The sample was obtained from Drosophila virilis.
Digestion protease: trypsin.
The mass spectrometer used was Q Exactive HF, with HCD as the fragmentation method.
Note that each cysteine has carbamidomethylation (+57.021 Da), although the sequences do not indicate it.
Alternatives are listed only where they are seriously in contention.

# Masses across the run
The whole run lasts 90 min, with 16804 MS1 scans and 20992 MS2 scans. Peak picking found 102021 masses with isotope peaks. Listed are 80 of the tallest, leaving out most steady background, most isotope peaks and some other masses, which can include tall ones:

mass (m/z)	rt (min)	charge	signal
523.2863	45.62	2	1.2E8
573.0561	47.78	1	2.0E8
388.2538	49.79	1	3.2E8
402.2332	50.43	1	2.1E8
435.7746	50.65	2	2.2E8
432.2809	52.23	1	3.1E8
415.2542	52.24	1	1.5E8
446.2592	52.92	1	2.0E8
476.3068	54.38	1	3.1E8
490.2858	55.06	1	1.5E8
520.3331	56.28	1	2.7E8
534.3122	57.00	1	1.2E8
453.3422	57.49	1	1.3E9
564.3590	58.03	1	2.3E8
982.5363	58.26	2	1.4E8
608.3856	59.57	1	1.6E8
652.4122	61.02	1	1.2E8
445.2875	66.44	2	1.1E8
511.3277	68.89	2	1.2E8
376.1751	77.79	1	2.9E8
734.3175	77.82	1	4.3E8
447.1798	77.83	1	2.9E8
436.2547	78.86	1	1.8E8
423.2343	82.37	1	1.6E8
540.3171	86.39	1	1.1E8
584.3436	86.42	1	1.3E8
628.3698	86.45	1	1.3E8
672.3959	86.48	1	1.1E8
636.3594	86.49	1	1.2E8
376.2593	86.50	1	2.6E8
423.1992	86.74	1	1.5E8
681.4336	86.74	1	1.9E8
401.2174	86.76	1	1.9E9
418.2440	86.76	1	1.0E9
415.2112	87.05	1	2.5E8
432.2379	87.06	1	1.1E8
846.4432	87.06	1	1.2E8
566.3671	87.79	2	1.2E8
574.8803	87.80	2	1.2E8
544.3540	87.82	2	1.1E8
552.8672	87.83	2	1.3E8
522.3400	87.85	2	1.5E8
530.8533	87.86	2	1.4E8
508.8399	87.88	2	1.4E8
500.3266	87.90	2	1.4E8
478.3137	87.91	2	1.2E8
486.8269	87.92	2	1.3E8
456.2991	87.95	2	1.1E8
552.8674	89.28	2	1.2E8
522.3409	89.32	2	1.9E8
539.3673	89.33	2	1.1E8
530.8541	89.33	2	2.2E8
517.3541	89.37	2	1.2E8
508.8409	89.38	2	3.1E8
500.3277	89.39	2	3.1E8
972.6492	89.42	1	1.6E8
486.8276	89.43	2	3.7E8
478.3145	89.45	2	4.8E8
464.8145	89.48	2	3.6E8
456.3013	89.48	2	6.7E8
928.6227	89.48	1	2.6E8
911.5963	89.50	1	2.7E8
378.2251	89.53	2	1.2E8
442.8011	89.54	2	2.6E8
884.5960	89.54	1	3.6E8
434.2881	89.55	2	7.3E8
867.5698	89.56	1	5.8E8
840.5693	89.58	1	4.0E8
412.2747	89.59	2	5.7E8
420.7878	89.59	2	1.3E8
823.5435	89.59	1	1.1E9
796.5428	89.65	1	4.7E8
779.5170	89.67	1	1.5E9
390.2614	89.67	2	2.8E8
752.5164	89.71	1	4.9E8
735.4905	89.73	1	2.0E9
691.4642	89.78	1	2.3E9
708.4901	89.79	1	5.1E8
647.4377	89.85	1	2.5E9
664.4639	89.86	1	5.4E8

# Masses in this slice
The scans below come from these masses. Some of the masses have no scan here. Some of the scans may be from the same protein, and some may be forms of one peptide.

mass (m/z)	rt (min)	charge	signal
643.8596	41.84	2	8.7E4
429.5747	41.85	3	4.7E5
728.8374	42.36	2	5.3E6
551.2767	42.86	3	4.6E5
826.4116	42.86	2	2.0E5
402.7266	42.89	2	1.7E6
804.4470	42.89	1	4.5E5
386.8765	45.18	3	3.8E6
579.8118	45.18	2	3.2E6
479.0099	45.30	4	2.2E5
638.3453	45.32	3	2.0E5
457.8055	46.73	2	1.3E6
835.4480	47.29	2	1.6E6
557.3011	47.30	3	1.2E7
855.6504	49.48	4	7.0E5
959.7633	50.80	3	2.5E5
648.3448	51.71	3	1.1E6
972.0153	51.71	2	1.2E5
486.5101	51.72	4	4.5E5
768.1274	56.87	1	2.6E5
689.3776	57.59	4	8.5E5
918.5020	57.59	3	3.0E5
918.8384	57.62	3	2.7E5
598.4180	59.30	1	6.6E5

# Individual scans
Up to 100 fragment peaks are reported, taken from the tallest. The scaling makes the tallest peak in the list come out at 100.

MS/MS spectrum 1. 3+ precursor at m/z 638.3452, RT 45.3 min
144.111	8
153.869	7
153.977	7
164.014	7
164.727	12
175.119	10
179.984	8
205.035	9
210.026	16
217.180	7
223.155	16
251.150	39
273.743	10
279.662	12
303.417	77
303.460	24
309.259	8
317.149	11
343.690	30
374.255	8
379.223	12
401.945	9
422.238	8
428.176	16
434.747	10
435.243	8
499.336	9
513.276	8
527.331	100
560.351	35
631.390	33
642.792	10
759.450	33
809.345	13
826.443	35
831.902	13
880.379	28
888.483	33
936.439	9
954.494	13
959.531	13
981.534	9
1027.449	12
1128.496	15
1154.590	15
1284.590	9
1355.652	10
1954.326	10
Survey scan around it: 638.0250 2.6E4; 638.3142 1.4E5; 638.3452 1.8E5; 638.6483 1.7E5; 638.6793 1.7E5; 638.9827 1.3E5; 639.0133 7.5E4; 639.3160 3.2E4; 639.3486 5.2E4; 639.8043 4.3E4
Peak assignments:
175.119 y1
374.255 y3
428.176 internal PSDQ
499.336 a5
513.276 b10++
527.331 b5
560.351 y5
631.390 y6
759.450 y7
826.443 b8
888.483 y8
954.494 b9
959.531 y9
1154.590 b11
Best hit: SRALVPSDQAEQASVAKR - 99%
Another precursor seems to contribute: HLVAHAGVTFACKECGR, 3+, precursor 638.31. Ions: b2 251.150, y6 809.345, y7 880.379, y8 1027.449, y9 1128.496, y11 1284.590

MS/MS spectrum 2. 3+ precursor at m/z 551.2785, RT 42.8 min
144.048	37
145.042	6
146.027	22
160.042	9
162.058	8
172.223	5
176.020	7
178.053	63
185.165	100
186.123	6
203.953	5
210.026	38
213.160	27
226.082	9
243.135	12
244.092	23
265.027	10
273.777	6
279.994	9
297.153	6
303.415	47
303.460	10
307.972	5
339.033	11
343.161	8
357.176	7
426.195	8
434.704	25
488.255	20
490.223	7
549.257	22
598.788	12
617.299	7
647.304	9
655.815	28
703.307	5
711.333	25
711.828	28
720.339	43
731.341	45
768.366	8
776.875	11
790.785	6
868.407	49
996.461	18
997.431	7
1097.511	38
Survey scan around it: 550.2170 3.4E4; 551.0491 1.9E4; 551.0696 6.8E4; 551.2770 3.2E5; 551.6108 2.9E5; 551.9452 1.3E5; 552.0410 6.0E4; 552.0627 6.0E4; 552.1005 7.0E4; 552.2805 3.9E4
Peak assignments:
185.165 a2
213.160 b2
226.082 internal EN-H2O
243.135 internal LE
244.092 internal EN
343.161 internal ENV
357.176 internal LEN
426.195 y7-NH3++
434.704 y7++
488.255 y4
490.223 y8-NH3++
549.257 y9++
598.788 y10++
617.299 y5
647.304 y11-NH3++
655.815 y11++
711.333 y12-H2O++
711.828 y12-NH3++
720.339 y12++
731.341 y6
768.366 y13-NH3++
776.875 y13++
868.407 y7
996.461 y8
1097.511 y9
Best hit: VLENVTQHNEANQR - 99%

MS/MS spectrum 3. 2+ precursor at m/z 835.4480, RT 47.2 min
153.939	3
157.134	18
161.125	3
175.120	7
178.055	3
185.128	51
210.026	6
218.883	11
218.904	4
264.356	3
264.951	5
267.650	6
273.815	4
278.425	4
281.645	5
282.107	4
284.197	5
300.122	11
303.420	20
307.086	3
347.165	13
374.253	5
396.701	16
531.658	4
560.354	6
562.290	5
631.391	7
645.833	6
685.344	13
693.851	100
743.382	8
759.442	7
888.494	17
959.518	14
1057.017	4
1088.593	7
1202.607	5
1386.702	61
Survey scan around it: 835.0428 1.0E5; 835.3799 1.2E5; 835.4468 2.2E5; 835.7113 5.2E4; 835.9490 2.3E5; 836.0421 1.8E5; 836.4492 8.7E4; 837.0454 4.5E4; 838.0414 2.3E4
Against scan 1, the neutral mass is about 243.13 Da lighter. Recurring here: that scan's y1, y3, y5, y6, y7, y8 and y9. Moved by the same mass: that scan's b5 to 284.197 (b3 here).
Peak assignments:
157.134 a2
175.120 y1
185.128 b2
284.197 b3
374.253 y3
560.354 y5
631.391 y6
685.344 y13-NH3++
693.851 y13++
743.382 y14++
759.442 y7
888.494 y8
959.518 y9
1202.607 y11
1386.702 y13
Best hit: ALVPSDQAEQASVAKR - 99%

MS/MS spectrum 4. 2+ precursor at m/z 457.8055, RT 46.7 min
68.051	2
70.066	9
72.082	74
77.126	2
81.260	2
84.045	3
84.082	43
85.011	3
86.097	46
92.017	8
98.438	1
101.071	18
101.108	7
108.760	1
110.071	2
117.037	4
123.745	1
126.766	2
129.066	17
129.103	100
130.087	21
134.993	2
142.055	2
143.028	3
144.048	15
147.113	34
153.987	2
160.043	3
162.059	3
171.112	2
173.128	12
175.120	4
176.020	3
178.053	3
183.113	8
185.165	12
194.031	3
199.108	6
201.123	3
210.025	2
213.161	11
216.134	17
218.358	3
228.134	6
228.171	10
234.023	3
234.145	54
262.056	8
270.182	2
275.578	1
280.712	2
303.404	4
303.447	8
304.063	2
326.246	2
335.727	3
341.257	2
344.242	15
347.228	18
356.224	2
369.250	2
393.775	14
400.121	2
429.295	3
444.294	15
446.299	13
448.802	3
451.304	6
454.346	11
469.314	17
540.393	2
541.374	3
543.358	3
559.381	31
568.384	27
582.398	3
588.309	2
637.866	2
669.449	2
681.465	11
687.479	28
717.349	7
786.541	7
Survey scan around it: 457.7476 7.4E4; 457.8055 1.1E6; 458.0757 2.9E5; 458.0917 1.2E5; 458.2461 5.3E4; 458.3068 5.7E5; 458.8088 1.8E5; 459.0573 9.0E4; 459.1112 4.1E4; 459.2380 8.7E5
Peak assignments:
72.082 imm. V
84.082 imm. K-NH3
86.097 imm. L/I
101.071 a2
101.108 imm. K
129.066 b2
129.103 y1-H2O
130.087 y1-NH3
147.113 y1
171.112 internal AV
173.128 internal IS-CO
183.113 internal IS-H2O
185.165 internal LV-CO
201.123 internal IS
213.161 internal LV
216.134 y2-H2O
228.134 b3
228.171 internal VK
234.145 y2
326.246 internal LVI
335.727 y6-NH3++
341.257 internal VKL
344.242 y6++
347.228 y3
393.775 y7++
429.295 y8++
446.299 y4
448.802 prec-H2O++
451.304 b5-H2O
469.314 b5
541.374 y5-H2O
559.381 y5
568.384 b6
681.465 b7
687.479 y6
786.541 y7
Best hit: GAVKLVISK - 99%

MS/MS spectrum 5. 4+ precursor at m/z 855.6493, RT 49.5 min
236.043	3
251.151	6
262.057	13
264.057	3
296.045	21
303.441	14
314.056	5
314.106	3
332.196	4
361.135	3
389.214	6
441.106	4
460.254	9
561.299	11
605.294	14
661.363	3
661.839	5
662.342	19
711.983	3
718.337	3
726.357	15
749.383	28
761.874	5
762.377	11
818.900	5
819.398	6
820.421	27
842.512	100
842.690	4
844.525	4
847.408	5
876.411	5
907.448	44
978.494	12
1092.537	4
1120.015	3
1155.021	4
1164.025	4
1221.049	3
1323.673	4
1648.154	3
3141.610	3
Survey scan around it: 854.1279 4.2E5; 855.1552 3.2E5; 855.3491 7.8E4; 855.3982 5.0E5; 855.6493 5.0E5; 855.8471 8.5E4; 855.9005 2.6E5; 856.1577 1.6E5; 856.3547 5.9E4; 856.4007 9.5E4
Peak assignments:
251.151 b2
332.196 y4
361.135 internal TGSD
389.214 y5
460.254 y6
561.299 y7
605.294 b10++
661.363 b5-H2O
661.839 b11++
662.342 y8
726.357 b12++
749.383 y9
761.874 b13++
762.377 b13++ iso1
818.900 b14++
819.398 b14++ iso1
820.421 y10
847.408 b15++
907.448 y11
978.494 y12
1092.537 y13
1120.015 b22++
1155.021 b23-NH3++
Best hit: HLYKHSWDAALEANGGGTGSDASNASASTTAGGGAK at M+2 - 75% / HLYKHSWDAALEAN[+0.9840]GGGTGSDASNASASTTAGGGAK at M+1 - 20%
The 1 Da shift has two readings: isotope or deamidation.

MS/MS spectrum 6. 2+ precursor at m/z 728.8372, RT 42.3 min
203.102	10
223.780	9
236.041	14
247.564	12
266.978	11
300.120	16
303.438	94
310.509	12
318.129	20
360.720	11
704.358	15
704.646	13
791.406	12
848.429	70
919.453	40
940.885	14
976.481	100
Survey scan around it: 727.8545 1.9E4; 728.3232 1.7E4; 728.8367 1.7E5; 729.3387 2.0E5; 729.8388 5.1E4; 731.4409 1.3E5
Peak assignments:
203.102 b2
300.120 b3-H2O
318.129 b3
704.358 y8
791.406 y9
848.429 y10
919.453 y11
976.481 y12
Best hit: TTDYGAGSTAAGAGTR - 90%

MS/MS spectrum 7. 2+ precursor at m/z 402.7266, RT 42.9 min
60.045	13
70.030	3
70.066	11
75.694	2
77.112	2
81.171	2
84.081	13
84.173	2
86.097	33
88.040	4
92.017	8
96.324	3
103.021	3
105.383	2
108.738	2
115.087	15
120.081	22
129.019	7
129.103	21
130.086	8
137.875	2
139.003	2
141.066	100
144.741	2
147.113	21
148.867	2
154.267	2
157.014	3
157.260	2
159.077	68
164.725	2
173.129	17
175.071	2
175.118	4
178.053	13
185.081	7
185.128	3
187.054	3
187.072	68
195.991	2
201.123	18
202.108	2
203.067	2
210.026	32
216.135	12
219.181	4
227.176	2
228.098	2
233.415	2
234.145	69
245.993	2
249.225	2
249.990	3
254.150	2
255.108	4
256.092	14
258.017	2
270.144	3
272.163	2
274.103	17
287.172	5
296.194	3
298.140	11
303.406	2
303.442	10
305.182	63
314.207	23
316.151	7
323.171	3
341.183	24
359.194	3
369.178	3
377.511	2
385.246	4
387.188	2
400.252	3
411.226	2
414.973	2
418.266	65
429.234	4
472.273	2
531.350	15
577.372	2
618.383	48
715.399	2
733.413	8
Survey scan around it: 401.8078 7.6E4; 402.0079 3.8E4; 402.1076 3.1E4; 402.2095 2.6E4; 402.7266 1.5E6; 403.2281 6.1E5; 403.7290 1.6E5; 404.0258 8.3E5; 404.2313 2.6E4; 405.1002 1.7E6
Peak assignments:
60.045 imm. S
84.081 imm. K-NH3
86.097 imm. L/I
88.040 imm. D
129.103 y1-H2O
130.086 y1-NH3
147.113 y1
159.077 a2
175.071 internal DS-CO
185.128 internal LA
187.072 b2
201.123 y4-NH3++
203.067 internal DS
216.135 y2-H2O
227.176 internal LL
234.145 y2
254.150 internal LAS-H2O
256.092 b3-H2O
272.163 internal LAS
274.103 b3
287.172 y3-H2O
298.140 internal DSL-H2O
305.182 y3
314.207 internal SLL
316.151 internal DSL
359.194 a4
369.178 b4-H2O
385.246 internal SLLA
387.188 b4
400.252 y4-H2O
418.266 y4
429.234 internal DSLL
531.350 y5
618.383 y6
715.399 y7-H2O
733.413 y7
Best hit: ADSLLASK - 99%

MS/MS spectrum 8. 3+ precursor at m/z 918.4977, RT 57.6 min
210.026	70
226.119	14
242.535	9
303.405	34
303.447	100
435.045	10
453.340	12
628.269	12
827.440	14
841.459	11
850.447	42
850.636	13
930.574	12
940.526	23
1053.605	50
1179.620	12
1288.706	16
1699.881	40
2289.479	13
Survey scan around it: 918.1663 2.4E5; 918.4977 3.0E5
Peak assignments:
226.119 b2-NH3
827.440 b7
850.447 y16++
930.574 y8
940.526 b8
1053.605 b9
1288.706 y12
1699.881 y16
Best hit: KNQQVTQLLPQGETDAATAEQLKLK at M+1 - 60% / another sequence or form - 40%

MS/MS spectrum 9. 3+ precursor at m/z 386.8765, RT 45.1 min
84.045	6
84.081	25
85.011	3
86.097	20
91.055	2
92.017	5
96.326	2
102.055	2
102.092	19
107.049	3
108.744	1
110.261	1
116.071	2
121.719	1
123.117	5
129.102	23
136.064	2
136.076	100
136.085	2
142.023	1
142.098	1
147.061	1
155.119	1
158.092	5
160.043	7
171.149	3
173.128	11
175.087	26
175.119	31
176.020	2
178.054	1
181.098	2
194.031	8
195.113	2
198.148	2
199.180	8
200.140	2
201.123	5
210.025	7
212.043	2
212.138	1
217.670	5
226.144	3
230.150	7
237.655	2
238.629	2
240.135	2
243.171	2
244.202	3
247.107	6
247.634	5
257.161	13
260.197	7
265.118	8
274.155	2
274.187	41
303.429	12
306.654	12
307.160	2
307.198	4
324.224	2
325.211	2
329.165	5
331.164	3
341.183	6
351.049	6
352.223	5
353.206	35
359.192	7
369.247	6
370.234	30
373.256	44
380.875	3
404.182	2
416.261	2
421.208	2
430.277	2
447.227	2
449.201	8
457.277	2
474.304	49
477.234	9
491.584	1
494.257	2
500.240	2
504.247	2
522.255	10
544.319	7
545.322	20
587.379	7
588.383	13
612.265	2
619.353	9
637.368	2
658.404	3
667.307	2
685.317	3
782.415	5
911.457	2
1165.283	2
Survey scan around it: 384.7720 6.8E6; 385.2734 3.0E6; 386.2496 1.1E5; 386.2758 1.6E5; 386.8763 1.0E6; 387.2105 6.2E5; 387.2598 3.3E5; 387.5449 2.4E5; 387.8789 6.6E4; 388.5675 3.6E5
Peak assignments:
84.045 imm. E-H2O
84.081 imm. K-NH3
102.055 imm. E
136.076 imm. Y
158.092 y1-NH3
173.128 internal TV-CO
175.119 y1
201.123 internal TV
212.138 b2-H2O
230.150 b2
237.655 y4++
247.107 internal YT-H2O
257.161 y2-NH3
265.118 internal YT
274.187 y2
341.183 b3-H2O
359.192 b3
373.256 y3
380.875 prec-H2O+++
421.208 internal KEY
457.277 y4-NH3
474.304 y4
494.257 a4
504.247 b4-H2O
522.255 b4
619.353 y5-H2O
637.368 y5
667.307 b5-H2O
685.317 b5
782.415 y6-H2O
911.457 y7-H2O
Best hit: TKEYYTVVR - 99%

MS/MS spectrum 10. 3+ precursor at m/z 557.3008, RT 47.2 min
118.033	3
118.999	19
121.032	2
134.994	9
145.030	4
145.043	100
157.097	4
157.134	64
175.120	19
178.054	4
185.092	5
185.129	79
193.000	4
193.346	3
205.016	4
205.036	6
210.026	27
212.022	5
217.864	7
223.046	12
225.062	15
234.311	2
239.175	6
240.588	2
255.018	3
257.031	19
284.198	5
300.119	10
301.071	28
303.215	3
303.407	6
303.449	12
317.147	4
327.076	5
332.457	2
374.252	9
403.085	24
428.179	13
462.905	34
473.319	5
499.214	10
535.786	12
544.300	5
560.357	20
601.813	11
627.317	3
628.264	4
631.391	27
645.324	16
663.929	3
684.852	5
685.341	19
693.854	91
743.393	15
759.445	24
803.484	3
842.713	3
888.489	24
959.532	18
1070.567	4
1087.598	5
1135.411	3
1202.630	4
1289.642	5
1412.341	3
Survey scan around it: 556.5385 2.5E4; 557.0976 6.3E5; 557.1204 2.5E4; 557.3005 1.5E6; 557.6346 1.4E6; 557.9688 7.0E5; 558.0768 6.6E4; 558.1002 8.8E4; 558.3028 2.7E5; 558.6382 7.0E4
Same neutral mass as scan 3, in a different charge state and at about the same time. The peaks in common include that scan's y5, y6, y7, y8, y9, y11, y13++ and y14++.
Peak assignments:
157.097 internal PS-CO
157.134 a2
175.120 y1
185.092 internal PS
185.129 b2
284.198 b3
300.119 internal PSD
303.215 y2
374.252 y3
428.179 internal PSDQ
462.905 y13+++
473.319 y4
499.214 internal PSDQA
535.786 y10-NH3++
544.300 y10++
560.357 y5
601.813 y11++
628.264 internal PSDQAE
631.391 y6
645.324 y12++
684.852 y13-H2O++
685.341 y13-NH3++
693.854 y13++
743.393 y14++
759.445 y7
888.489 y8
959.532 y9
1070.567 y10-NH3
1087.598 y10
1202.630 y11
1289.642 y12
Best hit: ALVPSDQAEQASVAKR - 99%

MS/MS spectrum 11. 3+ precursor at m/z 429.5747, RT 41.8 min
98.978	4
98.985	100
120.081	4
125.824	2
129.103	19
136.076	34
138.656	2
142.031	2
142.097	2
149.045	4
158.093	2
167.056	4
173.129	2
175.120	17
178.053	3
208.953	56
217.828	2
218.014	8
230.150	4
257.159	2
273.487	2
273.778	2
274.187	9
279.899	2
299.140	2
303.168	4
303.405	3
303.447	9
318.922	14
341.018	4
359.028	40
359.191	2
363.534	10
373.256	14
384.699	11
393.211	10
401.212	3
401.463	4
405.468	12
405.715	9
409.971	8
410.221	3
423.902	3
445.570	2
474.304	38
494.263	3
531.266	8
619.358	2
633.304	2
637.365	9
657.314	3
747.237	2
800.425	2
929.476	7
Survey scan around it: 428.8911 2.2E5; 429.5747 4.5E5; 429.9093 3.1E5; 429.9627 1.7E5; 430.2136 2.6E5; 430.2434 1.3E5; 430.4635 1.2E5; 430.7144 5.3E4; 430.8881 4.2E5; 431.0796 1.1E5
Compared with scan 9, this peptide measures about 128.09 Da heavier. Recurring here: that scan's y1, y2, y3, y4 and y5.
Peak assignments:
136.076 imm. Y
158.093 y1-NH3
175.120 y1
230.150 b2
257.159 y2-NH3
274.187 y2
359.191 internal TKE
373.256 y3
423.902 prec-NH3+++
474.304 y4
619.358 y5-H2O
637.365 y5
800.425 y6
929.476 y7
Best hit: KTKEYYTVVR - 99%

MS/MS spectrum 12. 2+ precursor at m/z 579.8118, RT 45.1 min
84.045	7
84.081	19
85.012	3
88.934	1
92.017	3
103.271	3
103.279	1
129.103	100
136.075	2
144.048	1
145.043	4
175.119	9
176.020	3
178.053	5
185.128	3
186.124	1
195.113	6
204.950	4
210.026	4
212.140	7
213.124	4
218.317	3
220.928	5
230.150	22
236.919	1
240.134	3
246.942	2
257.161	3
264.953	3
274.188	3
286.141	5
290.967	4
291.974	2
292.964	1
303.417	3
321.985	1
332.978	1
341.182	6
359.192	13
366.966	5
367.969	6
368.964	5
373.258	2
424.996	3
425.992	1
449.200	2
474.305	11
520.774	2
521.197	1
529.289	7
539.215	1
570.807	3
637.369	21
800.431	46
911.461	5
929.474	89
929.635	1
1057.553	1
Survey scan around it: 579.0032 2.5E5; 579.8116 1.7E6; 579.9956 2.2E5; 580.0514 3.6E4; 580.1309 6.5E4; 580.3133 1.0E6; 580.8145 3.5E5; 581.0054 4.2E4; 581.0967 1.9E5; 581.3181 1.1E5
Same neutral mass as scan 9, at another charge and at about the same time. Recurring here: scan 9's b2, b3, y1, y2, y3, y4 and y5.
Peak assignments:
84.045 imm. E-H2O
84.081 imm. K-NH3
136.075 imm. Y
175.119 y1
212.140 b2-H2O
213.124 b2-NH3
230.150 b2
257.161 y2-NH3
274.188 y2
341.182 b3-H2O
359.192 b3
373.258 y3
474.305 y4
520.774 y8-NH3++
529.289 y8++
570.807 prec-H2O++
637.369 y5
800.431 y6
911.461 y7-H2O
929.474 y7
Best hit: TKEYYTVVR - 99%

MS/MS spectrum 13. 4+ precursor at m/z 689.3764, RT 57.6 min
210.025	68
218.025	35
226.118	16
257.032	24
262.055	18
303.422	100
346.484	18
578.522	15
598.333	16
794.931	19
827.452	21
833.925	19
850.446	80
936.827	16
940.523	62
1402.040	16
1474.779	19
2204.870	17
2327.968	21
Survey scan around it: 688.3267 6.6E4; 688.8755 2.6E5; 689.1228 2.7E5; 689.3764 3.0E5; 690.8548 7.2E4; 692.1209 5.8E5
Peak assignments:
226.118 b2-NH3
598.333 b5
850.446 y16++
940.523 b8
1474.779 y14
Best hit: KNQQVTQLLPQGETDAATAEQLKLK at M+2 - 60% / another sequence or form - 40%

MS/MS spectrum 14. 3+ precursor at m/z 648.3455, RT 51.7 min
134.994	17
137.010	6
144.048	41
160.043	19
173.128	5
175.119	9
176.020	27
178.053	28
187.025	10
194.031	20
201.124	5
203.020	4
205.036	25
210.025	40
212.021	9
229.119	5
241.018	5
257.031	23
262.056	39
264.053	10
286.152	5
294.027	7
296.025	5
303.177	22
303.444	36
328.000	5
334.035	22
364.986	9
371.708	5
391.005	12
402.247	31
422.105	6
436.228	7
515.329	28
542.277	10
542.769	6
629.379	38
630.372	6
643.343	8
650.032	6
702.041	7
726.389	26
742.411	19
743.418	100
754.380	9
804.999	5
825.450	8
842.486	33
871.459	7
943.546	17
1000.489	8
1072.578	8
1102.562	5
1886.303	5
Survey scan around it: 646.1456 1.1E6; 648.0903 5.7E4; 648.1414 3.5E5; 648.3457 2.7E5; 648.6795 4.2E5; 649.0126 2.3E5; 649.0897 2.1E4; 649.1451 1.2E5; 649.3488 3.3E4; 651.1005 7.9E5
Peak assignments:
173.128 internal TV-CO
175.119 y1
201.124 internal TV
229.119 internal EV
286.152 y2-NH3
303.177 y2
371.708 b6++
402.247 y3
436.228 b7++
515.329 y4
542.277 b9-H2O++
542.769 b9-NH3++
629.379 y5
643.343 b5
726.389 y6-NH3
742.411 b6
743.418 y6
825.450 y7-NH3
842.486 y7
871.459 b7
943.546 y8
1000.489 b8
1072.578 y9
Best hit: KKQEEVEETVNNLVQR - 99%

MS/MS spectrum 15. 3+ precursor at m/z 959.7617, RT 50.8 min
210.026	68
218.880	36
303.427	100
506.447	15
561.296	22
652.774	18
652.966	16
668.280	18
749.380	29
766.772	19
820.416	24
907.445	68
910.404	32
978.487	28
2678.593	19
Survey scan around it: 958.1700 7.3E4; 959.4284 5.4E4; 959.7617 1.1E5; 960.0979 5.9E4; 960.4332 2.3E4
Peak assignments:
561.296 y7
668.280 b6
749.380 y9
820.416 y10
907.445 y11
910.404 b8
978.487 y12
Best hit: HSWDAALEANGGGTGSDASNASASTTAGGGAK at M+1 - 50% / HSWDAALEAN[+0.9840]GGGTGSDASNASASTTAGGGAK - 5% / another sequence or form - 45%
The 1 Da shift has two readings: isotope or deamidation.

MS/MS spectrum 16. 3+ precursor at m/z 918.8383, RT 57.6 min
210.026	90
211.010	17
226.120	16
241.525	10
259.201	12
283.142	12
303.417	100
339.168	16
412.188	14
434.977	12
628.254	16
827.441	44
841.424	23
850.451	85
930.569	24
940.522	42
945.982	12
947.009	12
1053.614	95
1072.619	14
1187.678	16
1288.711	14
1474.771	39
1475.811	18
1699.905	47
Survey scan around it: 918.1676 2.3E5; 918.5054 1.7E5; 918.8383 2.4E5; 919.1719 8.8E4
Peak assignments:
226.120 b2-NH3
283.142 internal PQG
412.188 internal PQGE
827.441 b7
850.451 y16++
930.569 y8
940.522 b8
1053.614 b9
1072.619 y10
1187.678 y11
1288.711 y12
1474.771 y14
1699.905 y16
Best hit: KNQQVTQLLPQGETDAATAEQLKLK at M+2 - 90%

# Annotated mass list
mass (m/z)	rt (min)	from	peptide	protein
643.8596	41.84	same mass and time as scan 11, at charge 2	KTKEYYTVVR	Uncharacterized protein, isoform A (B4MEJ1)
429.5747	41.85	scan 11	KTKEYYTVVR	Uncharacterized protein, isoform A (B4MEJ1)
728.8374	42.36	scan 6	TTDYGAGSTAAGAGTR	Uncharacterized protein, isoform A (B4MEJ1)
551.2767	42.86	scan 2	VLENVTQHNEANQR	Uncharacterized protein, isoform A (B4MEJ1)
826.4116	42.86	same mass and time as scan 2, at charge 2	VLENVTQHNEANQR	Uncharacterized protein, isoform A (B4MEJ1)
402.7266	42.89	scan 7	ADSLLASK	Uncharacterized protein, isoform A (B4MEJ1)
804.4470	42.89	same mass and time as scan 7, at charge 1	ADSLLASK	Uncharacterized protein, isoform A (B4MEJ1)
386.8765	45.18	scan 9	TKEYYTVVR	Uncharacterized protein, isoform A (B4MEJ1)
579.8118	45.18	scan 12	TKEYYTVVR	Uncharacterized protein, isoform A (B4MEJ1)
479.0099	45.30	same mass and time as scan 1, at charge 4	SRALVPSDQAEQASVAKR	Uncharacterized protein, isoform A (B4MEJ1)
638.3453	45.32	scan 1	SRALVPSDQAEQASVAKR	Uncharacterized protein, isoform A (B4MEJ1)
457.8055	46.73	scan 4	GAVKLVISK	Uncharacterized protein, isoform A (B4MEJ1)
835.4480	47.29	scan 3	ALVPSDQAEQASVAKR	Uncharacterized protein, isoform A (B4MEJ1)
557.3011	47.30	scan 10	ALVPSDQAEQASVAKR	Uncharacterized protein, isoform A (B4MEJ1)
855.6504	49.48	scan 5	HLYKHSWDAALEANGGGTGSDASNASASTTAGGGAK at M+2 (uncertain)	Uncharacterized protein, isoform A (B4MEJ1)
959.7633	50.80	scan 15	HSWDAALEANGGGTGSDASNASASTTAGGGAK at M+1 (uncertain)	Uncharacterized protein, isoform A (B4MEJ1), if the peptide is right
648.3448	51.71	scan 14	KKQEEVEETVNNLVQR	Uncharacterized protein, isoform A (B4MEJ1)
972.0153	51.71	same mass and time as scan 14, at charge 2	KKQEEVEETVNNLVQR	Uncharacterized protein, isoform A (B4MEJ1)
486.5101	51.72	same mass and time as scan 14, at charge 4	KKQEEVEETVNNLVQR	Uncharacterized protein, isoform A (B4MEJ1)
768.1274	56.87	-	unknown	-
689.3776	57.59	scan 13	KNQQVTQLLPQGETDAATAEQLKLK at M+2 (uncertain)	Uncharacterized protein, isoform A (B4MEJ1), if the peptide is right
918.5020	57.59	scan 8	KNQQVTQLLPQGETDAATAEQLKLK at M+1 (uncertain)	Uncharacterized protein, isoform A (B4MEJ1), if the peptide is right
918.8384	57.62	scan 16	KNQQVTQLLPQGETDAATAEQLKLK at M+2	Uncharacterized protein, isoform A (B4MEJ1)
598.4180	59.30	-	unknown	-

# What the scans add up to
- Scans 1, 2, 3, 4, 5, 6, 7, 9, 10, 11, 12, 14 and 16: 11 peptides of Uncharacterized protein, isoform A (Dvir\GJ14769, B4MEJ1). These scans cover residues 880-895, 902-926, 1042-1050, 1058-1119, 1216-1225, 1456-1469 and 1652-1667 of its 1860 residues. Scans 8, 13 and 15 may belong here too.